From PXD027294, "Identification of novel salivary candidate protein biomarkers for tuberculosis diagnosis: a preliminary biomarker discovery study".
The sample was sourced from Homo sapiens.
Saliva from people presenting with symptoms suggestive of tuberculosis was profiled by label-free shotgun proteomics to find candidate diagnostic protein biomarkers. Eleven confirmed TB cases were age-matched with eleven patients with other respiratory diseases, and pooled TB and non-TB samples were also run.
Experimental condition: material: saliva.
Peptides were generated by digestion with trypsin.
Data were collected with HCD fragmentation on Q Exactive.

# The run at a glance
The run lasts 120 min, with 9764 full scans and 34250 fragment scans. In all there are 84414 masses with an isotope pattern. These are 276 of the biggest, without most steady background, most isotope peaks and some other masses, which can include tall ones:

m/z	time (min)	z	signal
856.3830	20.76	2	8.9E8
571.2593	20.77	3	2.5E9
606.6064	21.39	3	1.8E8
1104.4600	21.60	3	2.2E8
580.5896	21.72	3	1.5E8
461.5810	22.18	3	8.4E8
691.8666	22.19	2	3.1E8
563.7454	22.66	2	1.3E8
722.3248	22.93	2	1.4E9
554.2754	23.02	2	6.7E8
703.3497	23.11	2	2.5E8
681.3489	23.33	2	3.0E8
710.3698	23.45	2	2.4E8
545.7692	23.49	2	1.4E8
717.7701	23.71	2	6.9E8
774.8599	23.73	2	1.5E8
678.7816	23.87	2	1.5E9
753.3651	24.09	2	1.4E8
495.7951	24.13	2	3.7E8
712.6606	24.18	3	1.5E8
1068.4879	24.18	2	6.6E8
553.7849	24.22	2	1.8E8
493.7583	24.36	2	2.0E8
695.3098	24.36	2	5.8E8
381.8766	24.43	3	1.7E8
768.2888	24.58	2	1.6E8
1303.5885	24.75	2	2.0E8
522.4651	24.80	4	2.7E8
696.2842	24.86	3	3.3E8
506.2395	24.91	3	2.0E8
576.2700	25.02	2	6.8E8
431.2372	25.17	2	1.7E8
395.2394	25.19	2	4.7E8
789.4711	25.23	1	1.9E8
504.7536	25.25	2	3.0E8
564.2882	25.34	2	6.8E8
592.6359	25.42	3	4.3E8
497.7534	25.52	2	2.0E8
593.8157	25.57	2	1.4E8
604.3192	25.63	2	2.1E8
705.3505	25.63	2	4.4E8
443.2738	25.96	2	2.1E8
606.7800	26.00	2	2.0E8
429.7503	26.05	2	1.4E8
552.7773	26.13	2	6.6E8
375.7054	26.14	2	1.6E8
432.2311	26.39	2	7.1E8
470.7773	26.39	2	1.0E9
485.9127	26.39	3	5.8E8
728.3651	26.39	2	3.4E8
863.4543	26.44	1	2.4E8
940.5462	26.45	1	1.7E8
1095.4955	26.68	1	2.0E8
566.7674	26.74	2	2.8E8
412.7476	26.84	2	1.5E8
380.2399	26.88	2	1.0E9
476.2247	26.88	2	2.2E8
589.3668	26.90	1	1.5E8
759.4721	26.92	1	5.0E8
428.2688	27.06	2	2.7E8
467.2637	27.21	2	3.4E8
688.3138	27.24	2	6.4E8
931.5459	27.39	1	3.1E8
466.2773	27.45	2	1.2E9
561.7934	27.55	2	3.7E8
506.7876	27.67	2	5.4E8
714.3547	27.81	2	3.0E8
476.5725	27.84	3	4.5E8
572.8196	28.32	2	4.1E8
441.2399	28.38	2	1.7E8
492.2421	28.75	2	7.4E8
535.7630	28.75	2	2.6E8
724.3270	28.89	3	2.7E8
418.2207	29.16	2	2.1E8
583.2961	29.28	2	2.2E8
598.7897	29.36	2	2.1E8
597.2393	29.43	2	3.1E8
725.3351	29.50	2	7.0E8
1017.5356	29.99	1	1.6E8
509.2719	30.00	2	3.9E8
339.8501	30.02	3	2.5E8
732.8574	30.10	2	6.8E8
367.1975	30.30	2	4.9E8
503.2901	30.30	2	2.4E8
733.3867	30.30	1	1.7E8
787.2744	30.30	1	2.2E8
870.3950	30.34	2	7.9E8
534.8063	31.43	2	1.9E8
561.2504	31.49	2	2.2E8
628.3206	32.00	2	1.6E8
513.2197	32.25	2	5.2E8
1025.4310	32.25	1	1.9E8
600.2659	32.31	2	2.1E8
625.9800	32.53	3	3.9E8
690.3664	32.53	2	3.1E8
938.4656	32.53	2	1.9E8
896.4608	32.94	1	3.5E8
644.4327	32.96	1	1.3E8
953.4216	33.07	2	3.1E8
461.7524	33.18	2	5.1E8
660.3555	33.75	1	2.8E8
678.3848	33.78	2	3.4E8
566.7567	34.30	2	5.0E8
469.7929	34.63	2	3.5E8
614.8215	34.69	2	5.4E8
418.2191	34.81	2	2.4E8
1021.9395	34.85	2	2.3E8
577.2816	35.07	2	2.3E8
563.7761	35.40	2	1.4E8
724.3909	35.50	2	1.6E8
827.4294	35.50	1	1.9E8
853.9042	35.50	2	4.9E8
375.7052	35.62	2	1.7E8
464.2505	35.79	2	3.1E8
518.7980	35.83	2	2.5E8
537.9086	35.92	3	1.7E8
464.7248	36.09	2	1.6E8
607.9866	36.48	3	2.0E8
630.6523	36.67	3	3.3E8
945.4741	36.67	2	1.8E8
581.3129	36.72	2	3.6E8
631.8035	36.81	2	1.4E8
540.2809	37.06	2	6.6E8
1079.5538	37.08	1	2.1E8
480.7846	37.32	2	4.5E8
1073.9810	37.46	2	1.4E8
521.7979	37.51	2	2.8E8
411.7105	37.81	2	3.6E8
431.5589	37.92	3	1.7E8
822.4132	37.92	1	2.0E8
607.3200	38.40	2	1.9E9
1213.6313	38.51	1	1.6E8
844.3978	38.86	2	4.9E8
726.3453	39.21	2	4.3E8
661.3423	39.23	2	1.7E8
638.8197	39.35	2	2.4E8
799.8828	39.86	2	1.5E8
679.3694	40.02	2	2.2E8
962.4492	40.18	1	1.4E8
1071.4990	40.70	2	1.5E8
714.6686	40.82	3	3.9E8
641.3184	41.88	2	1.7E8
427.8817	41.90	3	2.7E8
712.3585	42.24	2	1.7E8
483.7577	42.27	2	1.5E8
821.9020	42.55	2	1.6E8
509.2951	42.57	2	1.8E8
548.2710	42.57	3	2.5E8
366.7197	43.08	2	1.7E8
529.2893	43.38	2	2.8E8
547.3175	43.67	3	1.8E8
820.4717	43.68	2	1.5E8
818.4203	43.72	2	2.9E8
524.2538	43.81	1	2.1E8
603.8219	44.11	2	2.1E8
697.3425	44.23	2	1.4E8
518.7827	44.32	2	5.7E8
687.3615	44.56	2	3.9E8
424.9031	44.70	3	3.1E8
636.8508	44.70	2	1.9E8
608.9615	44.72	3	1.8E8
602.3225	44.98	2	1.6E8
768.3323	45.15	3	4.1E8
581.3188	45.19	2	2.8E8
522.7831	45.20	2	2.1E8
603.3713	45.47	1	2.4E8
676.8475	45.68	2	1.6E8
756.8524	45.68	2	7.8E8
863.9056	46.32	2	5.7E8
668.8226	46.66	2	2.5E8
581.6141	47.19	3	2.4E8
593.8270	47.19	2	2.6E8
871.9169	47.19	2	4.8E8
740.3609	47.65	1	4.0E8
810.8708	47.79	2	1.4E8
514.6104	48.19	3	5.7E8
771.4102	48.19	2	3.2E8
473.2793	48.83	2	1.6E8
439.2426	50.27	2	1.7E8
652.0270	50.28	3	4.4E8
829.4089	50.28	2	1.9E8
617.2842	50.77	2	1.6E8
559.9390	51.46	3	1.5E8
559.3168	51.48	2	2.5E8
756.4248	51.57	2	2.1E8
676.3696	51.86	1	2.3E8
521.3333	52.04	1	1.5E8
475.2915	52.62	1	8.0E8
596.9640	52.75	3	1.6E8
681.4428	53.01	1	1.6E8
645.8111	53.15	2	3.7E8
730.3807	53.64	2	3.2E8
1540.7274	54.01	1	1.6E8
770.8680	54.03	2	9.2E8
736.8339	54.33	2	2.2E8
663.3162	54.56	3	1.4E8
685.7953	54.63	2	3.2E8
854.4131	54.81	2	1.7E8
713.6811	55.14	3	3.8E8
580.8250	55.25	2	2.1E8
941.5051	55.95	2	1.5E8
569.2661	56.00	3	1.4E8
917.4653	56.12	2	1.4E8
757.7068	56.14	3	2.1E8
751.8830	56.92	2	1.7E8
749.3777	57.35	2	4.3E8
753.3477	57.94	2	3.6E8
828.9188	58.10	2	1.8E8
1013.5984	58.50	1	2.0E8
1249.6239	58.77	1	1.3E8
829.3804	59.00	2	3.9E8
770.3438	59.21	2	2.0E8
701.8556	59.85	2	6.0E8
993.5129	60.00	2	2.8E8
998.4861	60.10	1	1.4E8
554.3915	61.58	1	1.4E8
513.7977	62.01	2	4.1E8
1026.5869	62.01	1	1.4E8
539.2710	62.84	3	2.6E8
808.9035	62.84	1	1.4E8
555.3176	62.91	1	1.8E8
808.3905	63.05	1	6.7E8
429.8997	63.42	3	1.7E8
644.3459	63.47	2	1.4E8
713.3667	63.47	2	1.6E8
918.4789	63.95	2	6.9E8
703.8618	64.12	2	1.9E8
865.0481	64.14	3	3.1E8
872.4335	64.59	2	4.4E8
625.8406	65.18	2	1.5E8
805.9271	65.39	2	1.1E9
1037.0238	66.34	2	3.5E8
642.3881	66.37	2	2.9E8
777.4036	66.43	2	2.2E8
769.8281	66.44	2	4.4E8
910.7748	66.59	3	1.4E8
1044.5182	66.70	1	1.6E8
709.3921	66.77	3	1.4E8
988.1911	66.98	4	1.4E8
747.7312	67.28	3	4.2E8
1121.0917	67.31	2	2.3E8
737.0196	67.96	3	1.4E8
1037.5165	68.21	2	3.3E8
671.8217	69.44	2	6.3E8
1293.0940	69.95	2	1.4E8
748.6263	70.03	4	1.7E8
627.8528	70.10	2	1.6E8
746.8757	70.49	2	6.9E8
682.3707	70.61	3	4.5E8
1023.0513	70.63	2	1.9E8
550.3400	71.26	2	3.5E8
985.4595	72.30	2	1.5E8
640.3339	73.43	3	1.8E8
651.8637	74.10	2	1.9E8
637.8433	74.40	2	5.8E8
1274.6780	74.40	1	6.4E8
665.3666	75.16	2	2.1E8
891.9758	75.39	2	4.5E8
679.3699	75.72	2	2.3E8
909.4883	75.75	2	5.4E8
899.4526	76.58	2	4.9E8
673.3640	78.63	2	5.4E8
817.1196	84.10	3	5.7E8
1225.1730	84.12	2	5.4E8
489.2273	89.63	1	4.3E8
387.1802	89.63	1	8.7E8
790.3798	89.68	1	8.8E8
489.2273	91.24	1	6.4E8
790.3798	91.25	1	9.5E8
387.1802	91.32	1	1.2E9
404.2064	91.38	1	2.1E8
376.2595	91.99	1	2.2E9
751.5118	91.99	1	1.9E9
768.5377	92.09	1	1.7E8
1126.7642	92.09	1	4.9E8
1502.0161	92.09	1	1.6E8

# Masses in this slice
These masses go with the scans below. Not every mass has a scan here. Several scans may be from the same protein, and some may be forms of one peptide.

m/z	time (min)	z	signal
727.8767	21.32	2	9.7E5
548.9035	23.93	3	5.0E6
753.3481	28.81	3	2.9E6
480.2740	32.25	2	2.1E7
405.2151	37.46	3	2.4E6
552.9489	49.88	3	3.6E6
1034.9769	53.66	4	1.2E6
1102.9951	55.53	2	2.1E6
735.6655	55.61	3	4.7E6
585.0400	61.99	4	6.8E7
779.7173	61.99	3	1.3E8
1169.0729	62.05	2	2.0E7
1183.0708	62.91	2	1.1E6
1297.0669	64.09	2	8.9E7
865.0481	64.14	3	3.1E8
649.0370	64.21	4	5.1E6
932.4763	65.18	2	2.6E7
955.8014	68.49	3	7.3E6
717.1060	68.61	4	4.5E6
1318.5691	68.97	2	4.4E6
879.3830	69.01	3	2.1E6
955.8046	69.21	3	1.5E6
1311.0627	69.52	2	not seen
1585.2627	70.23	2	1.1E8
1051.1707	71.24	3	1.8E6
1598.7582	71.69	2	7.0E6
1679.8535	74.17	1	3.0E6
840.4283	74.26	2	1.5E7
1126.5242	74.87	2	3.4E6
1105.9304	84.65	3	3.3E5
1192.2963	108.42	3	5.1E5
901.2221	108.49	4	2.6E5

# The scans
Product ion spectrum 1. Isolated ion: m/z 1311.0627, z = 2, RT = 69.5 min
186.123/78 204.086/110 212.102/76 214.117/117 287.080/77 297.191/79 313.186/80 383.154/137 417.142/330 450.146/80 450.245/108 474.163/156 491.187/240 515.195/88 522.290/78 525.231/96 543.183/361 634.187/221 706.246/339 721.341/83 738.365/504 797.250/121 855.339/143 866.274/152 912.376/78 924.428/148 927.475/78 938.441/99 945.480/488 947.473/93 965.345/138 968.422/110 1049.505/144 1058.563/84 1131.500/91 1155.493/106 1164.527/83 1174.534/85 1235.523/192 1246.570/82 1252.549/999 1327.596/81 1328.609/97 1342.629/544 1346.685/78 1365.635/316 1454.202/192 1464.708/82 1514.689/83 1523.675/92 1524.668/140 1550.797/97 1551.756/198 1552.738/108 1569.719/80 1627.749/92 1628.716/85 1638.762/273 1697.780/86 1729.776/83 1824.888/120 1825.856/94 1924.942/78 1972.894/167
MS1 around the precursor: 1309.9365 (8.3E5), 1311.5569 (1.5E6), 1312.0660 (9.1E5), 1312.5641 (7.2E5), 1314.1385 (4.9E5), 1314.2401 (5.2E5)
Peptide candidates:
1. [Formyl]-DLC[Carbamidomethyl]GC[Carbamidomethyl]YSVSSVLPGC[Carbamidomethyl]AEPWNHGK (fairly confident)
Protein: Immunoglobulin heavy constant alpha 1 (IGHA1, P01876)
Ions assigned: 1252.549 = y11; 738.365 = y6; 417.142 = b3; 1365.635 = y12; 1638.762 = y15; 634.187 = b5; 1551.756 = y14; 1235.523 = y11-NH3; 474.163 = b4; 866.274 = b7-H2O; 965.345 = b8-H2O; 797.250 = b6; 1824.888 = y17; 1155.493 = y10; 938.441 = y8; 721.341 = y6-NH3; 1464.708 = y13; 186.123 = y2-H2O

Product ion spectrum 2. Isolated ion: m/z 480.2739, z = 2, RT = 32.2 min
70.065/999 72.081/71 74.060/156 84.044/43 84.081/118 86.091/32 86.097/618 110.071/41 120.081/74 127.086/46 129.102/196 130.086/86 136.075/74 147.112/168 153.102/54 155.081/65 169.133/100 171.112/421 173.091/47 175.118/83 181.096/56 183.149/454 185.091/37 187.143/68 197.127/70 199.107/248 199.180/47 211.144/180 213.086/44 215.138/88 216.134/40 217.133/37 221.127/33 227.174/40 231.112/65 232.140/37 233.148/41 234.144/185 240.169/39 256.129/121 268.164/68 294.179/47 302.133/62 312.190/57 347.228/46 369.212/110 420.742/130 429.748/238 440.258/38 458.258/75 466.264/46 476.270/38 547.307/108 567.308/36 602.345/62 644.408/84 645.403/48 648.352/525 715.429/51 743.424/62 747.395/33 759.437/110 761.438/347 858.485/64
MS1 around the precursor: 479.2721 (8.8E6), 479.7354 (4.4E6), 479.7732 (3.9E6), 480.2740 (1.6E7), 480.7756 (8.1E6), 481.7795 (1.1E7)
Peptide candidates:
1. TPLTAT[Formyl]LSK (fairly confident)
Protein: Immunoglobulin heavy constant alpha 1 (IGHA1, P01876)
Ions assigned: 70.065 = imm P; 86.097 = imm L/I; 648.352 = y6; 183.149 = PL-CO internal; 171.112 = a2; 761.438 = y7; 199.107 = b2; 429.748 = y8++; 129.102 = y1-H2O; 234.144 = y2; 211.144 = PL internal; 147.112 = y1; 74.060 = a1; 420.742 = y8-H2O++; 84.081 = imm K-NH3; 547.307 = y5; 215.138 = LT internal; 130.086 = y1-NH3; 458.258 = y4-H2O; 197.127 = LT-H2O internal; 187.143 = LT-CO internal; 155.081 = TA-H2O internal; 858.485 = y8; 743.424 = y7-H2O; 302.133 = TAT[Formyl] internal; 312.190 = b3; 181.096 = b2-H2O; 173.091 = TA internal; 294.179 = b3-H2O; 466.264 = b5-H2O; 347.228 = y3; 216.134 = y2-H2O; 476.270 = y4

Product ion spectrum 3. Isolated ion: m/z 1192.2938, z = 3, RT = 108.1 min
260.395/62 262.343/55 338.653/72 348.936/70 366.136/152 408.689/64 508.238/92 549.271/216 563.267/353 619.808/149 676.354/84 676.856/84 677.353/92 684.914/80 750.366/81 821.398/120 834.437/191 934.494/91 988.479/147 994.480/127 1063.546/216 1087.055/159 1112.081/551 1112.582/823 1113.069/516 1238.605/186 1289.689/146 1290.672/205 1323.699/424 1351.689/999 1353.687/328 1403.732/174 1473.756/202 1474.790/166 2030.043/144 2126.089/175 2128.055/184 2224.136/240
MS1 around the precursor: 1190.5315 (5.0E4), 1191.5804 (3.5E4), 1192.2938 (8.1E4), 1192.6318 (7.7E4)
Peptide candidates:
1. SGNTFRPEVHLLPPPSEELALN[Deamidated]ELVTLTC[Carbamidomethyl]LAR (tentative)
2. SGNTFRPEVHLLPPPSEELALNELVTLTC[Carbamidomethyl]LAR with an M+1 precursor (doubtful)
The extra dalton could be deamidation or an isotope peak.
Protein: Immunoglobulin heavy constant alpha 1 (IGHA1, P01876) (or a close relative), if the peptide is right
Ions assigned (top candidate): 1351.689 = b12; 1112.582 = y20++; 1323.699 = a12; 563.267 = b10++; 2224.136 = y20; 1290.672 = y11; 834.437 = y7; 1238.605 = b11; 1403.732 = y12; 1474.790 = y13; 619.808 = b11++; 988.479 = b9; 2030.043 = y18; 994.480 = b18++; 677.353 = b12++ 2nd isotope; 676.856 = b12++ isotope; 676.354 = b12++

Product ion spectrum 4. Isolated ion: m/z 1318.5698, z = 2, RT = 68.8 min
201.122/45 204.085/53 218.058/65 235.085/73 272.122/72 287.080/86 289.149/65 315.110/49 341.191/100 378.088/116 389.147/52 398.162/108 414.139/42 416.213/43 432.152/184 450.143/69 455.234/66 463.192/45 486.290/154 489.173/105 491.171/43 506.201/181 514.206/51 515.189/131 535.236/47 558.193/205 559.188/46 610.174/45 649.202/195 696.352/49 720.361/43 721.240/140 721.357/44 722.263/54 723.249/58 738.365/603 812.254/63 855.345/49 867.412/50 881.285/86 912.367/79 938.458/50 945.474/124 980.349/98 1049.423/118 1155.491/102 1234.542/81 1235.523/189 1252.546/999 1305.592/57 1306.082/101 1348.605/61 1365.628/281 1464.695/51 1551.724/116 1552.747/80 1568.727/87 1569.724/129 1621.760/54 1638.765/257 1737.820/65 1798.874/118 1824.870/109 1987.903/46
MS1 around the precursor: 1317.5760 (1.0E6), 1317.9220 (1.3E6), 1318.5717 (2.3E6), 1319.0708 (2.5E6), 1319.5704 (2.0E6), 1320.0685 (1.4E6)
Relative to scan 1, the neutral mass is about 15.01 Da heavier. Shared peaks include that scan's y6, y10, y11, y12, y13, y14, y15 and y17. Moved by the same mass: that scan's b3 to 432.152, b4 to 489.173, b5 to 649.202.
Peptide candidates:
1. [Carbamyl]-DLC[Carbamidomethyl]GC[Carbamidomethyl]YSVSSVLPGC[Carbamidomethyl]AEPWNHGK (fairly confident)
Protein: Immunoglobulin heavy constant alpha 1 (IGHA1, P01876)
Ions assigned: 1252.546 = y11; 738.365 = y6; 1365.628 = y12; 1638.765 = y15; 649.202 = b5; 1235.523 = y11-NH3; 432.152 = b3; 515.189 = PGC[Carbamidomethyl]AE internal; 378.088 = C[Carbamidomethyl]GC[Carbamidomethyl] internal; 1551.724 = y14; 1824.870 = y17; 489.173 = b4; 1155.491 = y10; 341.191 = y3; 980.349 = b8-H2O; 881.285 = b7-H2O; 1234.542 = y11-H2O; 272.122 = b2; 455.234 = y4; 1737.820 = y16; 218.058 = C[Carbamidomethyl]G internal; 1348.605 = y12-NH3; 1464.695 = y13; 867.412 = y7; 315.110 = PGC[Carbamidomethyl] internal; 535.236 = PWNH internal; 1987.903 = y18; 491.171 = LC[Carbamidomethyl]GC[Carbamidomethyl] internal; 414.139 = b3-H2O

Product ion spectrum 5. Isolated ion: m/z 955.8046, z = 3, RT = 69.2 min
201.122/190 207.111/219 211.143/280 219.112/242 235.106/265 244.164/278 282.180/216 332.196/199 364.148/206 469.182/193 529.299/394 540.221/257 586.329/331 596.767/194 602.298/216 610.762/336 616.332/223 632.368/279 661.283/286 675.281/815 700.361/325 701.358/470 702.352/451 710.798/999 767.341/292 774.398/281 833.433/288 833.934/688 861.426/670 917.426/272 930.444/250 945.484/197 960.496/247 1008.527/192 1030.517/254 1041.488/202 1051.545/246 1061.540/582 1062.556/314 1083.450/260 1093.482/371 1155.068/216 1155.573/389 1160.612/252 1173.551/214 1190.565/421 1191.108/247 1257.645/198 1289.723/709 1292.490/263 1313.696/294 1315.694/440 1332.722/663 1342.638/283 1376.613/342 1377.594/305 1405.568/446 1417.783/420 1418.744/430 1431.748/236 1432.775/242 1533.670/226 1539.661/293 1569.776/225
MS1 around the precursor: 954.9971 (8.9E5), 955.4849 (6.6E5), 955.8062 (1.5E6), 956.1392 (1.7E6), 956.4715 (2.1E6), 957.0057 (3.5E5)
Peptide candidates: unassigned

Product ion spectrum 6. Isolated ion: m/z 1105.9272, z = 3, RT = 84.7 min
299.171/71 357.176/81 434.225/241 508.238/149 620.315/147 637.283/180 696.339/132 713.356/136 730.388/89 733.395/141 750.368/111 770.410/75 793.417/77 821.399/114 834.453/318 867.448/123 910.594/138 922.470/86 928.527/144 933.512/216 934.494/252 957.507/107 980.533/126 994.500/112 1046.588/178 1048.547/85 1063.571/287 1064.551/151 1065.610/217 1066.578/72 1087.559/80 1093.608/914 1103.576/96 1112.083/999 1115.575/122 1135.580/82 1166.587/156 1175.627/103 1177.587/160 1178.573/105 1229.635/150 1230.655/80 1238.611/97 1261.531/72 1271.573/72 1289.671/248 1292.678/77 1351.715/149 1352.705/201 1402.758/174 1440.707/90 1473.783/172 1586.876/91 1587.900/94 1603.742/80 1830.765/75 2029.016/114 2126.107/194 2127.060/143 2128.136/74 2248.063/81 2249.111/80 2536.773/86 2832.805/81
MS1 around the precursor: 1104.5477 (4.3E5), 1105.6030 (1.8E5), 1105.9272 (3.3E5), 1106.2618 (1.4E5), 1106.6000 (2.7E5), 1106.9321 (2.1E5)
Peptide candidates:
1. TFRPEVHLLPPPSEELALNELVTLTC[Carbamidomethyl]LAR (confident)
Protein: Immunoglobulin heavy constant alpha 1 (IGHA1, P01876) (or a close relative)
Ions assigned: 1112.083 = y20++; 1093.608 = b9; 834.453 = y7; 1063.571 = y19++; 1289.671 = y11; 434.225 = b7++; 1065.610 = a9; 933.512 = y8; 2126.107 = y19; 637.283 = PPPSEE internal; 1046.588 = y9; 1402.758 = y12; 1473.783 = y13; 508.238 = PPPSE internal; 620.315 = y5; 733.395 = y6; 713.356 = b6-NH3; 980.533 = b8; 867.448 = b7; 2029.016 = y18; 957.507 = b17++; 1175.627 = y10; 1103.576 = y20-NH3++; 1586.876 = y14; 730.388 = b6; 1135.580 = b20++; 357.176 = b6-NH3++; 299.171 = ALN internal

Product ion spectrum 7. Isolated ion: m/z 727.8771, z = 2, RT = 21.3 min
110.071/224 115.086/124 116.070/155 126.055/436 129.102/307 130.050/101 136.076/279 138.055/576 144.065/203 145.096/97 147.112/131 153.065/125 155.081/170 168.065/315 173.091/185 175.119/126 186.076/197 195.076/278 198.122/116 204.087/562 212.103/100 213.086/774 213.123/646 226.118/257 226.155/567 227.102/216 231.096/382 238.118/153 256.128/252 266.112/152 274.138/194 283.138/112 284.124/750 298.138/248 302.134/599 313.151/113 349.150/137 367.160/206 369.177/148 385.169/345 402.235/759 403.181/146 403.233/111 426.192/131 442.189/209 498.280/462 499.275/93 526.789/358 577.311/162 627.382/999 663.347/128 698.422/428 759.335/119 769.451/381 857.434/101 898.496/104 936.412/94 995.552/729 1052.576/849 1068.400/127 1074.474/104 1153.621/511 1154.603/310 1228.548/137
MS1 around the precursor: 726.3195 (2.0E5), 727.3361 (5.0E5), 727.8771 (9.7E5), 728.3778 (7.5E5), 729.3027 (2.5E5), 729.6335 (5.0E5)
Peptide candidates:
1. [Acetyl]-STATGPEAAPKPSAK (confident)
Protein: Epidermal growth factor receptor kinase substrate 8-like protein 1 (EPS8L1, Q8TE68)
Ions assigned: 627.382 = y6; 1052.576 = y11; 213.086 = b2-H2O; 402.235 = y4; 284.124 = b3-H2O; 995.552 = y10; 302.134 = b3; 226.155 = PK internal; 1153.621 = y12; 498.280 = y10++; 698.422 = y7; 231.096 = b2; 769.451 = y8; 526.789 = y11++; 385.169 = b4-H2O; 129.102 = y1-H2O; 256.128 = TGP internal; 298.138 = PEA internal; 227.102 = PE internal; 442.189 = b5-H2O; 274.138 = a3; 173.091 = TA internal; 155.081 = GP internal; 577.311 = y12++; 238.118 = TGP-H2O internal; 369.177 = PEAA internal; 403.181 = b4; 147.112 = y1; 898.496 = y9; 130.050 = b1; 145.096 = TA-CO internal

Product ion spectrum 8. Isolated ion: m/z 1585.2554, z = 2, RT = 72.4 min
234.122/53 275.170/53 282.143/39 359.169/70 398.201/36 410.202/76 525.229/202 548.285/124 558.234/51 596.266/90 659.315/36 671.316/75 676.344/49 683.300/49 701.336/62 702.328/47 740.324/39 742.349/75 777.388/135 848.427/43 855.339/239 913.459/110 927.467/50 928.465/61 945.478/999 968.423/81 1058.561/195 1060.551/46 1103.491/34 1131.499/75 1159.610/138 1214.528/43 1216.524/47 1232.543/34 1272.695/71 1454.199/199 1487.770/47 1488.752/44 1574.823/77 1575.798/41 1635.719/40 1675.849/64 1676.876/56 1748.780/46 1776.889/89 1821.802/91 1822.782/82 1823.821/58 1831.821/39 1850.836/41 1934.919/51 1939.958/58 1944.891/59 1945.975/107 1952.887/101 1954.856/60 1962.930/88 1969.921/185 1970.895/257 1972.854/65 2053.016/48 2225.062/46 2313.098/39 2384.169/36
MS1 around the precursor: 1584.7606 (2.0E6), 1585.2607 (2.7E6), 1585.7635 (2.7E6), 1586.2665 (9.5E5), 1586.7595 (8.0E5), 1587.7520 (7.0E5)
Peptide candidates:
1. NFPPSQDASGDLYTTSSQLTLPATQC[Carbamidomethyl]LAGK with an M+1 precursor (fairly confident)
Protein: Immunoglobulin heavy constant alpha 1 (IGHA1, P01876)
Ions assigned: 945.478 = y9; 525.229 = PPSQD internal; 1454.199 = y28++; 1058.561 = y10; 1159.610 = y11; 777.388 = y7; 548.285 = y5; 596.266 = PPSQDA internal; 1776.889 = y17; 1574.823 = y15; 410.202 = PPSQ internal; 671.316 = b6; 1272.695 = y12; 359.169 = b3; 1675.849 = y16; 928.465 = y9-NH3; 1939.958 = y18; 275.170 = y3; 234.122 = a2; 558.234 = PATQC[Carbamidomethyl] internal; 927.467 = y9-H2O; 676.344 = y6; 1487.770 = y14; 848.427 = y8; 282.143 = PPS internal; 398.201 = PATQ internal; 659.315 = y6-NH3

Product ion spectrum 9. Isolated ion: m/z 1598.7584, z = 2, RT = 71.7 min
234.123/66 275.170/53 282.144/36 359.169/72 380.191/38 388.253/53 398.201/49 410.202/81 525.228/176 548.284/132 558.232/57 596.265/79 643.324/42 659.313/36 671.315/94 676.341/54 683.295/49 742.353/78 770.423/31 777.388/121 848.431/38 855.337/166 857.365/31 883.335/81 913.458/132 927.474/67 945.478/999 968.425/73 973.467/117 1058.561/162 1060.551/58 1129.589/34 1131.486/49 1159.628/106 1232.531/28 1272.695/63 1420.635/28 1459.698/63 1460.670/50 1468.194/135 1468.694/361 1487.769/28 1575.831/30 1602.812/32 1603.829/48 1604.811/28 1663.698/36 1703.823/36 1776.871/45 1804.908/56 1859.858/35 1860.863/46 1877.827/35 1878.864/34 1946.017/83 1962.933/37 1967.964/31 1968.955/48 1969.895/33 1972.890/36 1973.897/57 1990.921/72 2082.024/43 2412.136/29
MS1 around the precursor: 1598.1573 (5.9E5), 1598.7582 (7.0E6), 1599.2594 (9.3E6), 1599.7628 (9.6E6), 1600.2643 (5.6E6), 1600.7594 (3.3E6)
Peptide candidates:
1. NFPPSQDASGDLYTTS[Formyl]SQLTLPATQC[Carbamidomethyl]LAGK (leaning)
2. NFPPSQDASGDLYTTSS[Formyl]QLTLPATQC[Carbamidomethyl]LAGK (doubtful)
These differ only in where the modification sits.
Protein: Immunoglobulin heavy constant alpha 1 (IGHA1, P01876)
Ions assigned (top candidate): 945.478 = y9; 1468.694 = y28++ isotope; 525.228 = PPSQD internal; 1058.561 = y10; 1468.194 = y28++; 548.284 = y5; 777.388 = y7; 671.315 = b6; 410.202 = PPSQ internal; 596.265 = PPSQDA internal; 359.169 = b3; 927.474 = y9-H2O; 234.123 = a2; 1272.695 = y12; 558.232 = PATQC[Carbamidomethyl] internal; 1804.908 = y17; 676.341 = y6; 275.170 = y3; 388.253 = y4; 398.201 = PATQ internal; 1968.955 = y18 isotope; 1603.829 = y15 isotope; 848.431 = y8; 659.313 = y6-NH3; 282.144 = PPS internal; 1602.812 = y15; 1967.964 = y18; 1487.769 = y14

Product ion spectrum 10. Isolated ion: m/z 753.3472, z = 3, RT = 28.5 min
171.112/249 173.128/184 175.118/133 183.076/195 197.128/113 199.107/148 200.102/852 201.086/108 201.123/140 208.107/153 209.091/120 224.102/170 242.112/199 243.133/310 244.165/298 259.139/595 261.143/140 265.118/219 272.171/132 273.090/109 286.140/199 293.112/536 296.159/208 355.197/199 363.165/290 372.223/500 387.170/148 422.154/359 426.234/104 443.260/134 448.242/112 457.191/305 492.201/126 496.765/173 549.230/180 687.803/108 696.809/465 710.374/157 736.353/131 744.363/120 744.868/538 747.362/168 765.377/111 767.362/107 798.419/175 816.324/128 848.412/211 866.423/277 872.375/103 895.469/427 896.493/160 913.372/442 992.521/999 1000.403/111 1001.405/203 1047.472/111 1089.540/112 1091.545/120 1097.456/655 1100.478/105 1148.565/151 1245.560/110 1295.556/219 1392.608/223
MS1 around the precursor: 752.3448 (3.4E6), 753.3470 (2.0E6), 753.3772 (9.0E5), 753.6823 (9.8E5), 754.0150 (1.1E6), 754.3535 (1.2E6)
Peptide candidates:
1. TPPTPSPSTPPTPSPSC[Carbamidomethyl]C[Carbamidomethyl]HPR (confident)
Protein: Immunoglobulin heavy constant alpha 1 (IGHA1, P01876)
Ions assigned: 1097.456 = y9; 696.809 = y12++; 913.372 = y7; 457.191 = y7++; 866.423 = b9; 171.112 = a2; 1392.608 = y12; 1295.556 = y11; 848.412 = b9-H2O; 296.159 = b3; 286.140 = TPS internal; 549.230 = y9++; 747.362 = b8-H2O; 199.107 = b2; 175.118 = y1; 272.171 = y2; 816.324 = y6; 765.377 = b8; 1000.403 = y8; 687.803 = y12-H2O++

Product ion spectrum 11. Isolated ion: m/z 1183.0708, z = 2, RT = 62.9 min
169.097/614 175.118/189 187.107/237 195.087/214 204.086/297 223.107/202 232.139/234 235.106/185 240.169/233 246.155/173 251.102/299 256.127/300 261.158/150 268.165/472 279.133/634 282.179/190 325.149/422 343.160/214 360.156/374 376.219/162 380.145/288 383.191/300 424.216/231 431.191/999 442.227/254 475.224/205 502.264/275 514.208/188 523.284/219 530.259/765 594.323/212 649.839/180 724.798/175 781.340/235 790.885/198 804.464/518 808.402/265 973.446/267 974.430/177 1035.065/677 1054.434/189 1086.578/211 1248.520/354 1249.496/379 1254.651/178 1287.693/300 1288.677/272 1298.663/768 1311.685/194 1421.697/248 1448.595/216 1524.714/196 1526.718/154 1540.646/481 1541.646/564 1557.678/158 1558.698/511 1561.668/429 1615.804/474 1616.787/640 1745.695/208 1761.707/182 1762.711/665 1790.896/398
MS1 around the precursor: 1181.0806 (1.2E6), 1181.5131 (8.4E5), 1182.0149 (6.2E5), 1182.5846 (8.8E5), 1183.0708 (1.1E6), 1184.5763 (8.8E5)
Peptide candidates:
1. KGDTFS[Formyl]C[Carbamidomethyl]MVGHEALPLAFTQK (doubtful)
2. KGDT[Formyl]FSC[Carbamidomethyl]MVGHEALPLAFTQK (doubtful)
These differ only in where the modification sits.
Protein: Immunoglobulin heavy constant alpha 1 (IGHA1, P01876), if the peptide is right
Ions assigned (top candidate): 169.097 = b2-NH3; 804.464 = y7; 1561.668 = b14; 1248.520 = b11; 781.340 = b14++; 523.284 = y4; 1448.595 = b13; 594.323 = y5; 1311.685 = y12; 1054.434 = b9; 724.798 = b13++; 376.219 = y3

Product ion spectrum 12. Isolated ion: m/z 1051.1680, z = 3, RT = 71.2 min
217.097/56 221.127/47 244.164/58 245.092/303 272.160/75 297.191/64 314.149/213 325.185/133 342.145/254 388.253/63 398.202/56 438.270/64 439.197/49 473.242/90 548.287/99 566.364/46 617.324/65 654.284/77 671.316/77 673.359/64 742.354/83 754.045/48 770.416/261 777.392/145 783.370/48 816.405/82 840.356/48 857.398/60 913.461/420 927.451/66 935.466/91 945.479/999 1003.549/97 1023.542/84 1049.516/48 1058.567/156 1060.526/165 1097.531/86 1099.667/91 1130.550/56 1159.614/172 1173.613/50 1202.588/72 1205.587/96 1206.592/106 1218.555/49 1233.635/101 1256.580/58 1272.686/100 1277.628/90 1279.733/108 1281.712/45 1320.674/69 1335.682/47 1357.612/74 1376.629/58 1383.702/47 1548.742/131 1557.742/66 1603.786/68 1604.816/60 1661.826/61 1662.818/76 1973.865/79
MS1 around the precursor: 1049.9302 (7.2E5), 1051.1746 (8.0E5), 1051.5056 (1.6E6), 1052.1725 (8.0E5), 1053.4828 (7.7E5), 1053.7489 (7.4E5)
Peptide candidates:
1. N[Ammonia-loss]FPPSQDASGDLYTTSSQLTLPATQC[Carbamidomethyl]LAGK (doubtful)
Protein: Immunoglobulin heavy constant alpha 1 (IGHA1, P01876), if the peptide is right
Ions assigned: 945.479 = y9; 245.092 = b2; 342.145 = b3; 314.149 = a3; 1159.614 = y11; 1058.567 = y10; 777.392 = y7; 1272.686 = y12; 548.287 = y5; 473.242 = y9++; 671.316 = PATQC[Carbamidomethyl]L internal; 654.284 = b6; 388.253 = y4; 217.097 = a2; 398.202 = PATQ internal; 439.197 = b4; 840.356 = b8

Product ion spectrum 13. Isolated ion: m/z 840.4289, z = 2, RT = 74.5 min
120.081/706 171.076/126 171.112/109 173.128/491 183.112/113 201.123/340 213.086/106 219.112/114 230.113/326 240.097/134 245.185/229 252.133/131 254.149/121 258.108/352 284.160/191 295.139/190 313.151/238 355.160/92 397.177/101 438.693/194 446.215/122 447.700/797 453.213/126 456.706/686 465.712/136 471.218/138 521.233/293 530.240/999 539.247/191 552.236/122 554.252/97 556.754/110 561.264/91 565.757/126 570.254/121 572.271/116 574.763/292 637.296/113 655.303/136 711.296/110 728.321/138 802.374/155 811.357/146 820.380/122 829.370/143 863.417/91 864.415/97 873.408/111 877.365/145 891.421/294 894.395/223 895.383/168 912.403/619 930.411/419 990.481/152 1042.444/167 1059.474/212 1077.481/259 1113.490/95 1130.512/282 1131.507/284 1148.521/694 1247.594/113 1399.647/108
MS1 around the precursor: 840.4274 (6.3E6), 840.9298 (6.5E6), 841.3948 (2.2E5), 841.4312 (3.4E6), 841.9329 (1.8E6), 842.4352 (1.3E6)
Peptide candidates:
1. QEPSQGTTTFAVTSIL (confident)
Protein: Immunoglobulin heavy constant alpha 1 (IGHA1, P01876)
Ions assigned: 120.081 = imm F; 1148.521 = b11; 912.403 = b9-H2O; 930.411 = b9; 258.108 = b2; 230.113 = a2; 1131.507 = b11-NH3; 1130.512 = b11-H2O; 1077.481 = b10; 313.151 = PSQ internal; 245.185 = y2; 1059.474 = b10-H2O; 295.139 = PSQ-H2O internal; 811.357 = b8-H2O; 829.370 = b8; 471.218 = PSQGT internal; 728.321 = b7; 240.097 = b2-H2O; 552.236 = b5-H2O; 570.254 = b5; 572.271 = PSQGTT internal; 1247.594 = b12; 711.296 = b7-NH3; 355.160 = b3

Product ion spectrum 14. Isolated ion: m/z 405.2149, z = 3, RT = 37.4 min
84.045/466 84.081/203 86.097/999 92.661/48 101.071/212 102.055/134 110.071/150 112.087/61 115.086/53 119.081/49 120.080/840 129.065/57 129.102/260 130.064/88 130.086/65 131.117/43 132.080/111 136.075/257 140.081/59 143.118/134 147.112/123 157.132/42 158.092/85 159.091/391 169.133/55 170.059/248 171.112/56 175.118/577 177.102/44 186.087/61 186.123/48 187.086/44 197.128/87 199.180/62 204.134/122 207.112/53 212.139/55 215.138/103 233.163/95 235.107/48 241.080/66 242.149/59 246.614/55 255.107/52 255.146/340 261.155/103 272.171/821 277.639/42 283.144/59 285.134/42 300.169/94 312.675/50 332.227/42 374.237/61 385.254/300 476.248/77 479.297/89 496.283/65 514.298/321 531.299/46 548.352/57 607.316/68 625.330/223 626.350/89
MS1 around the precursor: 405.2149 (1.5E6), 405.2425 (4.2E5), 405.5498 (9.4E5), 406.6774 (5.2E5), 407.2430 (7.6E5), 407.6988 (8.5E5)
Peptide candidates:
1. WLQGSQELPR (confident)
Protein: Immunoglobulin heavy constant alpha 1 (IGHA1, P01876) (or a close relative)
Ions assigned: 86.097 = imm L/I; 272.171 = y2; 175.118 = y1; 84.045 = imm E-H2O; 159.091 = imm W; 255.146 = y2-NH3; 514.298 = y4; 385.254 = y3; 625.330 = y5-NH3; 101.071 = imm Q; 102.055 = imm E; 300.169 = b2; 158.092 = y1-NH3; 607.316 = precursor++; 496.283 = y4-H2O; 112.087 = imm R-NH3; 186.087 = QG internal; 242.149 = LQ internal; 312.675 = y5-H2O++

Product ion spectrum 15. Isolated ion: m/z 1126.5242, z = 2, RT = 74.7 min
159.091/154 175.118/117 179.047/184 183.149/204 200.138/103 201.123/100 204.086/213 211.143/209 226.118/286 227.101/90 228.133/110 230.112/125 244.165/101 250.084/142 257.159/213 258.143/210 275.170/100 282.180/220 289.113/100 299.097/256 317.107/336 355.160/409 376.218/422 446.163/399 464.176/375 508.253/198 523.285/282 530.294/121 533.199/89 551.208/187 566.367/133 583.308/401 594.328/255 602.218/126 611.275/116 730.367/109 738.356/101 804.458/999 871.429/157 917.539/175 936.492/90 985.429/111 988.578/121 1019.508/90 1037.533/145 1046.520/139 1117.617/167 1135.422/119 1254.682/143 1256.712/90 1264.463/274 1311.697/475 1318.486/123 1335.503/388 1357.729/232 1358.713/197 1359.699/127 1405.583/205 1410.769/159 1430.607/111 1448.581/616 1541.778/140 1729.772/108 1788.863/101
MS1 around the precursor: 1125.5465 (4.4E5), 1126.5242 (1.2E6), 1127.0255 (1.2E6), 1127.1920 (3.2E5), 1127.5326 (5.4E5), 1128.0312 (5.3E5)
Peptide candidates:
1. [Carbamyl]-GDTFSC[Carbamidomethyl]MVGHEALPLAFTQK (fairly confident)
Protein: Immunoglobulin heavy constant alpha 1 (IGHA1, P01876)
Ions assigned: 804.458 = y7; 1448.581 = b13; 1311.697 = y12; 376.218 = y3; 446.163 = b4-H2O; 1335.503 = b12; 464.176 = b4; 317.107 = b3; 523.285 = y4; 1264.463 = b11; 299.097 = b3-H2O; 594.328 = y5; 282.180 = ALP internal; 257.159 = y2-H2O; 258.143 = y2-NH3; 211.143 = LP internal; 183.149 = LP-CO internal; 551.208 = b5; 917.539 = y8; 1117.617 = y10; 1410.769 = y13; 1254.682 = y11; 230.112 = TQ internal; 988.578 = y9; 530.294 = PLAFT internal; 1135.422 = b10; 1729.772 = b16; 1788.863 = y16; 289.113 = a3; 275.170 = y2; 533.199 = b5-H2O

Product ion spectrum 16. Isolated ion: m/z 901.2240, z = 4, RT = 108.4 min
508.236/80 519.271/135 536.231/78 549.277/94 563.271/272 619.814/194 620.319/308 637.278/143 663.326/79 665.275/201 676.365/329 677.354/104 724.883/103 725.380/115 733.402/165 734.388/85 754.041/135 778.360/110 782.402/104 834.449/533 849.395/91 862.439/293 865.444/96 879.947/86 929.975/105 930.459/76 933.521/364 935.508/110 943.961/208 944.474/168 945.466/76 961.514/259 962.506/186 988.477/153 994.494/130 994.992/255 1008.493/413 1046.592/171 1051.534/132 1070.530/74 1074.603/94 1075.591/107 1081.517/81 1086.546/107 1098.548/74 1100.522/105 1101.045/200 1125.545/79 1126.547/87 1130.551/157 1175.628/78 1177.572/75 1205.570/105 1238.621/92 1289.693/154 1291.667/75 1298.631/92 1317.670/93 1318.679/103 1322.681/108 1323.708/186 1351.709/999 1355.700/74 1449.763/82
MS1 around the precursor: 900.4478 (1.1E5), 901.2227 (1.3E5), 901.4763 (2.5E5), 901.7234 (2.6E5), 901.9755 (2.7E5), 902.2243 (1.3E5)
Relative to scan 6, this peptide measures about 286.11 Da heavier. The peaks in common include that scan's y5, y6, y7, y8, y9, y10 and y11.
Peptide candidates:
1. SGNTFRPEVHLLPPPS[Formyl]EELALNELVTLTC[Carbamidomethyl]LAR (tentative)
2. SGNTFRPEVHLLPPPSEELALNELVT[Formyl]LTC[Carbamidomethyl]LAR (doubtful)
These differ only in where the modification sits.
Protein: Immunoglobulin heavy constant alpha 1 (IGHA1, P01876) (or a close relative), if the peptide is right
Ions assigned (top candidate): 1351.709 = b12; 834.449 = y7; 1008.493 = b18++; 933.521 = y8; 676.365 = b12++; 620.319 = y5; 563.271 = b10++; 943.961 = b17++; 665.275 = PPPS[Formyl]EE internal; 619.814 = b11++; 1323.708 = a12; 1046.592 = y9; 733.402 = y6; 1289.693 = y11; 988.477 = b9; 519.271 = y4; 725.380 = b13++ isotope; 724.883 = b13++; 1238.621 = b11; 1126.547 = b10 isotope; 1125.545 = b10; 663.326 = b6; 536.231 = PPPS[Formyl]E internal; 1175.628 = y10

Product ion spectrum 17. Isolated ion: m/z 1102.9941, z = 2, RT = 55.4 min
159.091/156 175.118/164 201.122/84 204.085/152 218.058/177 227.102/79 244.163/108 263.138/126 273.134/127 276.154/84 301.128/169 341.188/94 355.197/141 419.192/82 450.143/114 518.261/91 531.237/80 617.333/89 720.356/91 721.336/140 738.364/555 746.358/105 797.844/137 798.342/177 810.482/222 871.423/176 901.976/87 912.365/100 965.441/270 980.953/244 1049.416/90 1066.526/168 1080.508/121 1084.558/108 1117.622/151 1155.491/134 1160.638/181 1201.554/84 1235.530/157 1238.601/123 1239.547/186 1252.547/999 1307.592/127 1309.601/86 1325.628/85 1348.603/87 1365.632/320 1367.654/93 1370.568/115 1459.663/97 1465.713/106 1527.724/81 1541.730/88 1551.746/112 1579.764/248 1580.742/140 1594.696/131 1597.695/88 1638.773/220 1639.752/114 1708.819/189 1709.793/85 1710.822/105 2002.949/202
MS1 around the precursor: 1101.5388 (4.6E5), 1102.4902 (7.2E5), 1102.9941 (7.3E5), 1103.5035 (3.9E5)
Against scan 1, the neutral mass is about 416.14 Da lighter. The peaks in common include scan 1's y6, y10, y11, y12, y14 and y15.
Peptide candidates:
1. GC[Carbamidomethyl]YSVSSVLPGC[Carbamidomethyl]AEPWNHGK (fairly confident)
Protein: Immunoglobulin heavy constant alpha 1 (IGHA1, P01876)
Ions assigned: 1252.547 = y11; 738.364 = y6; 1365.632 = y12; 1638.773 = y15; 218.058 = b2; 1235.530 = y11-NH3; 159.091 = imm W; 721.336 = y6-NH3; 1155.491 = y10; 450.143 = b4-H2O; 1551.746 = y14; 341.188 = y3; 1348.603 = y12-NH3

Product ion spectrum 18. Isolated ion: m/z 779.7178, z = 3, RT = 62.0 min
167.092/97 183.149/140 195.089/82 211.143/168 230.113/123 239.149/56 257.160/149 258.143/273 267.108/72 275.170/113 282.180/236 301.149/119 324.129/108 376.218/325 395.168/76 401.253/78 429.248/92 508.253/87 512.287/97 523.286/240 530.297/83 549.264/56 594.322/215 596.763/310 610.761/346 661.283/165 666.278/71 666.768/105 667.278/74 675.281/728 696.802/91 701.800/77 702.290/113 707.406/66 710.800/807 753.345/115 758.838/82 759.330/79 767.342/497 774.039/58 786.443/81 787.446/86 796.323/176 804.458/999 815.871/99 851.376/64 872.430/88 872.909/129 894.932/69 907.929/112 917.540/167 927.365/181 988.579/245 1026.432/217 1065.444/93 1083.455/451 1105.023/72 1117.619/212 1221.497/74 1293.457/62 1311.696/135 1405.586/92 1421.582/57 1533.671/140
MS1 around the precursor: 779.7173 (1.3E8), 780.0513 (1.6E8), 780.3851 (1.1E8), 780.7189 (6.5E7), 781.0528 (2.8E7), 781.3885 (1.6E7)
Relative to scan 15, the neutral mass is about 85.10 Da heavier. The peaks in common include that scan's y3, y4, y5, y7, y8, y9, y10 and y12. Shifted by that mass: that scan's b4 to 549.264 (b5 here), b13 to 1533.671 (b14 here).
Peptide candidates:
1. KGDTFSC[Carbamidomethyl]MVGHEALPLAFTQK (confident)
Protein: Immunoglobulin heavy constant alpha 1 (IGHA1, P01876)
Ions assigned: 804.458 = y7; 710.800 = b13++; 675.281 = b12++; 767.342 = b14++; 1083.455 = b10; 610.761 = b11++; 376.218 = y3; 258.143 = y2-NH3; 988.579 = y9; 523.286 = y4; 282.180 = ALP internal; 1026.432 = b9; 594.322 = y5; 1117.619 = y10; 927.365 = b8; 796.323 = b7; 211.143 = LP internal; 917.540 = y8; 257.160 = y2-H2O; 1533.671 = b14; 183.149 = LP-CO internal; 1311.696 = y12; 230.113 = TQ internal; 301.149 = b3; 275.170 = y2; 702.290 = b13-NH3++; 907.929 = b17++; 324.129 = GHE internal; 666.768 = b12-NH3++; 815.871 = b15++; 167.092 = GH-CO internal; 1065.444 = b10-H2O; 429.248 = PLAF internal; 530.297 = PLAFT internal; 195.089 = GH internal; 786.443 = y7-H2O; 701.800 = b13-H2O++; 395.168 = GHEA internal; 267.108 = HE internal; 1105.023 = y20++; 666.278 = b12-H2O++; 894.932 = y16++; 707.406 = y6; 774.039 = precursor-NH3+++; 549.264 = b5

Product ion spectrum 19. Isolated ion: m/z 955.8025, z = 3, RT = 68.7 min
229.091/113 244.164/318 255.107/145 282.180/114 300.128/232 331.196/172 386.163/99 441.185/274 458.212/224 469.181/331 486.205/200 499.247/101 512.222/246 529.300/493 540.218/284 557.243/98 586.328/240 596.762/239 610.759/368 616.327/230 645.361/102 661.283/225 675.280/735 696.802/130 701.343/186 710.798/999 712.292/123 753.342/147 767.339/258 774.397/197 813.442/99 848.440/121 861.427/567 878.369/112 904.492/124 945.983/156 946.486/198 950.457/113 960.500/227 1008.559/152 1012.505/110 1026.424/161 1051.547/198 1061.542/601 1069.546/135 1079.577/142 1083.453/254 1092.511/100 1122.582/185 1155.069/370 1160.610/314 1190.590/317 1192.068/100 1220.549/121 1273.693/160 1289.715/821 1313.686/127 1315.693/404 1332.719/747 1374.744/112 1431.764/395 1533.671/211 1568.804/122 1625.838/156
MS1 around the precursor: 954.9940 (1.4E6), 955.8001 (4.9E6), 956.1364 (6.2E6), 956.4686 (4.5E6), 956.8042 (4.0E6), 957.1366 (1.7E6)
Peptide candidates:
1. KGDTFSC[Carbamidomethyl]MVGHEALPLAFTQK[Carbamyl]TIDR (doubtful)
Protein: Immunoglobulin heavy constant alpha 1 (IGHA1, P01876), if the peptide is right
Ions assigned: 710.798 = b13++; 1332.719 = y11; 675.280 = b12++; 1315.693 = y11-NH3; 610.759 = b11++; 767.339 = b14++; 1083.453 = b10; 1533.671 = b14; 1051.547 = y8; 1122.582 = y9; 1026.424 = b9; 282.180 = ALP internal

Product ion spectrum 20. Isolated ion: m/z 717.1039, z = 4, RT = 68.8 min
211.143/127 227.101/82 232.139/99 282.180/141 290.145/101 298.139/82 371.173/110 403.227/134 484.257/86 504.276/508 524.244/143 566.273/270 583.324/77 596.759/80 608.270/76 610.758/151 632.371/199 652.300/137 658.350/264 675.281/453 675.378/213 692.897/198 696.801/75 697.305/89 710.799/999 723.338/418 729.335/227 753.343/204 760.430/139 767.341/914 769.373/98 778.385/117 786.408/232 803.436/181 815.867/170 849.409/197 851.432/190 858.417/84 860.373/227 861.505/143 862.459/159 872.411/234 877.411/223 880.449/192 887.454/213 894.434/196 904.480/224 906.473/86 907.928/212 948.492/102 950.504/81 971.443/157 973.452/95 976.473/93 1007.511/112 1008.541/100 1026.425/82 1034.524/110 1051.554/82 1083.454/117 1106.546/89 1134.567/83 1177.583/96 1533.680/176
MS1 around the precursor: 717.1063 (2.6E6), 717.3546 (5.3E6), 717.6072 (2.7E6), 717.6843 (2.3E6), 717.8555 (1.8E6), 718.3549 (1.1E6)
Relative to scan 18, this peptide measures about 528.25 Da heavier. The peaks in common include that scan's b10, b11++, b12++, b13++, b14, b14++, b15++ and b17++. Shifted by that mass: that scan's y2 to 803.436 (y6 here), y3 to 904.480 (y7 here), y4 to 1051.554 (y8 here).
Peptide candidates:
1. KGDTFSC[Carbamidomethyl]MVGHEALPLAFTQK[Carbamyl]TIDR (fairly confident)
Protein: Immunoglobulin heavy constant alpha 1 (IGHA1, P01876)
Ions assigned: 710.799 = b13++; 767.341 = b14++; 504.276 = y4; 675.281 = b12++; 658.350 = y5-NH3; 872.411 = b16++; 786.408 = y6-NH3; 904.480 = y7; 887.454 = y7-NH3; 675.378 = y5; 907.928 = b17++; 803.436 = y6; 1533.680 = b14; 815.867 = b15++; 610.758 = b11++; 282.180 = ALP internal; 403.227 = y3; 211.143 = LP internal; 1083.454 = b10; 1034.524 = y8-NH3; 290.145 = y2; 1106.546 = y19-H2O++; 1051.554 = y8; 1026.425 = b9

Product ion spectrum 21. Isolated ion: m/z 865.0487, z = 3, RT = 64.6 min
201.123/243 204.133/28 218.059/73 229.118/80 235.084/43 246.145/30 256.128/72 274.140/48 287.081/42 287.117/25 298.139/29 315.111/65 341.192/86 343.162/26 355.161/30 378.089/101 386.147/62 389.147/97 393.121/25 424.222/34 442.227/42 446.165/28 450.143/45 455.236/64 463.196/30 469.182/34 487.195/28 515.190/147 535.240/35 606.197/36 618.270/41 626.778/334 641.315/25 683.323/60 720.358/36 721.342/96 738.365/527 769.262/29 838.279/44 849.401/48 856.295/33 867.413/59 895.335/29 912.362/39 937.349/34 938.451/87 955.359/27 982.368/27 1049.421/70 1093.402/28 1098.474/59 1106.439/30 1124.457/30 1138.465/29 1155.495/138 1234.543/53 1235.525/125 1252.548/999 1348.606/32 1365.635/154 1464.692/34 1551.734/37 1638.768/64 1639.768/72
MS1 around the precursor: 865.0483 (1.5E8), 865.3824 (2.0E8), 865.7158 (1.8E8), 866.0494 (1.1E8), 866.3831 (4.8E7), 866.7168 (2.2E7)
Relative to scan 1, the neutral mass is about 27.99 Da lighter. Recurring here: that scan's y6, y8, y10, y11, y12, y13, y14 and y15. Moved by the same mass: that scan's b3 to 389.147, b4 to 446.165, b5 to 606.197, b6 to 769.262.
Peptide candidates:
1. DLC[Carbamidomethyl]GC[Carbamidomethyl]YSVSSVLPGC[Carbamidomethyl]AEPWNHGK (confident)
Protein: Immunoglobulin heavy constant alpha 1 (IGHA1, P01876)
Ions assigned: 1252.548 = y11; 738.365 = y6; 626.778 = y11++; 201.123 = a2; 1365.635 = y12; 515.190 = PGC[Carbamidomethyl]AE internal; 1155.495 = y10; 1235.525 = y11-NH3; 378.089 = C[Carbamidomethyl]GC[Carbamidomethyl] internal; 389.147 = b3; 721.342 = y6-NH3; 938.451 = y8; 341.192 = y3; 229.118 = b2; 218.059 = C[Carbamidomethyl]G internal; 1639.768 = y15 isotope; 256.128 = SVS-H2O internal; 315.111 = PGC[Carbamidomethyl] internal; 1638.768 = y15; 455.236 = y4; 386.147 = PGC[Carbamidomethyl]A internal; 683.323 = y12++; 1098.474 = y9; 867.413 = y7; 1234.543 = y11-H2O; 274.140 = SVS internal; 849.401 = y7-H2O; 838.279 = b7-H2O; 618.270 = y11-NH3++; 1551.734 = y14; 606.197 = b5; 535.240 = PWNH internal; 937.349 = b8-H2O; 1464.692 = y13; 856.295 = b7; 1348.606 = y12-NH3; 769.262 = b6; 1138.465 = y10-NH3; 298.139 = AEP internal; 446.165 = b4; 204.133 = y2; 955.359 = b8; 641.315 = y5

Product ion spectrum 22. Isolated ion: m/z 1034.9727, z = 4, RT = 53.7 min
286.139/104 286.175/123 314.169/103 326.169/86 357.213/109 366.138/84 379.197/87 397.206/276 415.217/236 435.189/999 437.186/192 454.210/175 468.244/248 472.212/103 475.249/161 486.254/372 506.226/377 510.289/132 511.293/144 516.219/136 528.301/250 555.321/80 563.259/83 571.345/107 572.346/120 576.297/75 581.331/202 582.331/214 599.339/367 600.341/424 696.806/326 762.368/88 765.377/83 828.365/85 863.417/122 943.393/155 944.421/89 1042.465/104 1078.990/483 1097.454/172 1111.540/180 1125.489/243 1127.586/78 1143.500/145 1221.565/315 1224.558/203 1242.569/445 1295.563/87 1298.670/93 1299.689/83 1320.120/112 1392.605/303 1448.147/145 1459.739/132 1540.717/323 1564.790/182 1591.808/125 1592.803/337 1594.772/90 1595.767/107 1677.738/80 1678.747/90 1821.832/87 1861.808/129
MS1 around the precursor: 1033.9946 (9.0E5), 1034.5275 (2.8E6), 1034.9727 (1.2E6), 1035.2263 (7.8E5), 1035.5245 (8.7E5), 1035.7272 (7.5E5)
Relative to scan 10, this peptide measures about 1878.84 Da heavier. Recurring here: that scan's y9, y11, y12 and y12++.
Peptide candidates:
1. HYTNPSQDVTVPC[Carbamidomethyl]PVPSTPPTPSPSTPPTPSPSC[Carbamidomethyl]C[Carbamidomethyl]HPR (fairly confident)
Protein: Immunoglobulin heavy constant alpha 1 (IGHA1, P01876)
Ions assigned: 1078.990 = y20++; 1242.569 = b11; 696.806 = y12++; 1221.565 = y23++; 1392.605 = y12; 397.206 = TPPT internal; 1125.489 = b10-H2O; 415.217 = DVTV internal; 1224.558 = b11-H2O; 454.210 = VPC[Carbamidomethyl]P internal; 1097.454 = y9; 943.393 = b8; 1143.500 = b10; 1448.147 = y27++; 516.219 = b4; 1861.808 = y17; 286.139 = PST internal; 1042.465 = b9; 1678.747 = b15-NH3; 1295.563 = y11; 828.365 = b7; 563.259 = b10-H2O++; 1677.738 = y15

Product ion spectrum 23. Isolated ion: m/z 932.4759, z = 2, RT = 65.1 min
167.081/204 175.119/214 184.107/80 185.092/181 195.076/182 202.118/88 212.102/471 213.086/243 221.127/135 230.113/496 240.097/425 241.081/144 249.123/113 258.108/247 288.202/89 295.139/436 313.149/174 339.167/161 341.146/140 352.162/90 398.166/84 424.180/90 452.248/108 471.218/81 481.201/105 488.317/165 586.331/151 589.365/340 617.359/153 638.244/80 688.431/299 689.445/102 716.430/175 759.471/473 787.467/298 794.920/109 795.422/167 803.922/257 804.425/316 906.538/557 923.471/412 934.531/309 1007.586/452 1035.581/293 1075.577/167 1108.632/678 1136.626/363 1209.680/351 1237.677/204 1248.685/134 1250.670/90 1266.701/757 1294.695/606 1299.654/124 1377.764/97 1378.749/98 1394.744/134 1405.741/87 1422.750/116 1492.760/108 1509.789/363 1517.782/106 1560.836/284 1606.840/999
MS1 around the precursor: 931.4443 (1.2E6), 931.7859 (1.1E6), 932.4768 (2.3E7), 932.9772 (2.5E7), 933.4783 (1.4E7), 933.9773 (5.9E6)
Peptide candidates:
1. QEPS[Formyl]QGTTTFAVTSILR (tentative)
2. QEPSQGT[Formyl]TTFAVTSILR (doubtful)
3. QEPSQGTT[Formyl]TFAVTSILR (doubtful)
These differ only in where the modification sits.
Protein: Immunoglobulin heavy constant alpha 1 (IGHA1, P01876), if the peptide is right
Ions assigned (top candidate): 1606.840 = y15; 1266.701 = y12; 1108.632 = y10; 906.538 = y8; 230.113 = a2; 759.471 = y7; 1007.586 = y9; 240.097 = b2-H2O; 923.471 = precursor-H2O++; 1509.789 = y14; 1209.680 = y11; 589.365 = y5; 804.425 = y15++ isotope; 688.431 = y6; 803.922 = y15++; 258.108 = b2; 213.086 = PS[Formyl] internal; 175.119 = y1; 195.076 = PS[Formyl]-H2O internal; 185.092 = PS[Formyl]-CO internal; 795.422 = y15-H2O++ isotope; 488.317 = y4; 241.081 = b2-NH3; 341.146 = PS[Formyl]Q internal; 221.127 = TF-CO internal; 1248.685 = y12-H2O; 249.123 = TF internal; 794.920 = y15-H2O++; 1492.760 = y14-NH3; 288.202 = y2; 398.166 = PS[Formyl]QG internal; 638.244 = b6-NH3

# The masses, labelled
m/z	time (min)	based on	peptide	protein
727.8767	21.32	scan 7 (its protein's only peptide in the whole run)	[Acetyl]-STATGPEAAPKPSAK	EPS8L1 (rests on one peptide)
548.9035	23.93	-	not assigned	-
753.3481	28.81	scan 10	TPPTPSPSTPPTPSPSC[Carbamidomethyl]C[Carbamidomethyl]HPR	IGHA1
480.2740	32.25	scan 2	TPLTAT[Formyl]LSK	IGHA1
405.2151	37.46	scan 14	WLQGSQELPR	IGHA1 (or a close relative)
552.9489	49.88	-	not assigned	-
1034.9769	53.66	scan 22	HYTNPSQDVTVPC[Carbamidomethyl]PVPSTPPTPSPSTPPTPSPSC[Carbamidomethyl]C[Carbamidomethyl]HPR	IGHA1
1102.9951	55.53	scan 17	GC[Carbamidomethyl]YSVSSVLPGC[Carbamidomethyl]AEPWNHGK	IGHA1
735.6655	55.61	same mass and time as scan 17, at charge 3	GC[Carbamidomethyl]YSVSSVLPGC[Carbamidomethyl]AEPWNHGK	IGHA1
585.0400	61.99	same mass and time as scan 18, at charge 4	KGDTFSC[Carbamidomethyl]MVGHEALPLAFTQK	IGHA1
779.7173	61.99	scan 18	KGDTFSC[Carbamidomethyl]MVGHEALPLAFTQK	IGHA1
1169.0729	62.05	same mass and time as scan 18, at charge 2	KGDTFSC[Carbamidomethyl]MVGHEALPLAFTQK	IGHA1
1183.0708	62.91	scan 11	KGDTFS[Formyl]C[Carbamidomethyl]MVGHEALPLAFTQK (only a guess)	IGHA1, if the peptide is right
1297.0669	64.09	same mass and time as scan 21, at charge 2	DLC[Carbamidomethyl]GC[Carbamidomethyl]YSVSSVLPGC[Carbamidomethyl]AEPWNHGK	IGHA1
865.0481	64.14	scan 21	DLC[Carbamidomethyl]GC[Carbamidomethyl]YSVSSVLPGC[Carbamidomethyl]AEPWNHGK	IGHA1
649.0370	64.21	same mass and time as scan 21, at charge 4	DLC[Carbamidomethyl]GC[Carbamidomethyl]YSVSSVLPGC[Carbamidomethyl]AEPWNHGK	IGHA1
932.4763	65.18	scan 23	QEPS[Formyl]QGTTTFAVTSILR (uncertain)	IGHA1, if the peptide is right
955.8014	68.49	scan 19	KGDTFSC[Carbamidomethyl]MVGHEALPLAFTQK[Carbamyl]TIDR (only a guess)	IGHA1, if the peptide is right
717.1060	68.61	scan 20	KGDTFSC[Carbamidomethyl]MVGHEALPLAFTQK[Carbamyl]TIDR	IGHA1
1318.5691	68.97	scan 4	[Carbamyl]-DLC[Carbamidomethyl]GC[Carbamidomethyl]YSVSSVLPGC[Carbamidomethyl]AEPWNHGK	IGHA1
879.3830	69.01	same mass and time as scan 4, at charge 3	[Carbamyl]-DLC[Carbamidomethyl]GC[Carbamidomethyl]YSVSSVLPGC[Carbamidomethyl]AEPWNHGK	IGHA1
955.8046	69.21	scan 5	not assigned	-
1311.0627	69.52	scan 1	[Formyl]-DLC[Carbamidomethyl]GC[Carbamidomethyl]YSVSSVLPGC[Carbamidomethyl]AEPWNHGK	IGHA1
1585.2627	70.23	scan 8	NFPPSQDASGDLYTTSSQLTLPATQC[Carbamidomethyl]LAGK with an M+1 precursor	IGHA1
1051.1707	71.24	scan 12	N[Ammonia-loss]FPPSQDASGDLYTTSSQLTLPATQC[Carbamidomethyl]LAGK (only a guess)	IGHA1, if the peptide is right
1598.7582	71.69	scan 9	NFPPSQDASGDLYTTS[Formyl]SQLTLPATQC[Carbamidomethyl]LAGK (site uncertain)	IGHA1
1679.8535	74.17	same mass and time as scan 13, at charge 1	QEPSQGTTTFAVTSIL	IGHA1
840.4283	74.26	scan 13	QEPSQGTTTFAVTSIL	IGHA1
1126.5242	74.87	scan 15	[Carbamyl]-GDTFSC[Carbamidomethyl]MVGHEALPLAFTQK	IGHA1
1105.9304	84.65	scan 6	TFRPEVHLLPPPSEELALNELVTLTC[Carbamidomethyl]LAR	IGHA1 (or a close relative)
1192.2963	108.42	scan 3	SGNTFRPEVHLLPPPSEELALN[Deamidated]ELVTLTC[Carbamidomethyl]LAR (only a guess)	IGHA1 (or a close relative), if the peptide is right
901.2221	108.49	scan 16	SGNTFRPEVHLLPPPS[Formyl]EELALNELVTLTC[Carbamidomethyl]LAR (uncertain)	IGHA1 (or a close relative), if the peptide is right

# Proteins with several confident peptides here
- Scans 1, 2, 4, 6, 8, 9, 10, 13, 14, 15, 17, 18, 20, 21 and 22: 12 peptides of Immunoglobulin heavy constant alpha 1 (IGHA1, P01876). These scans cover residues 52-81, 89-126, 178-200, 213-221, 225-253, 264-273, 283-298 and 307-331 of its 398 residues. 2 of the peptides could also come from a close relative. Scans 3, 11, 12, 16, 19 and 23 may belong here too.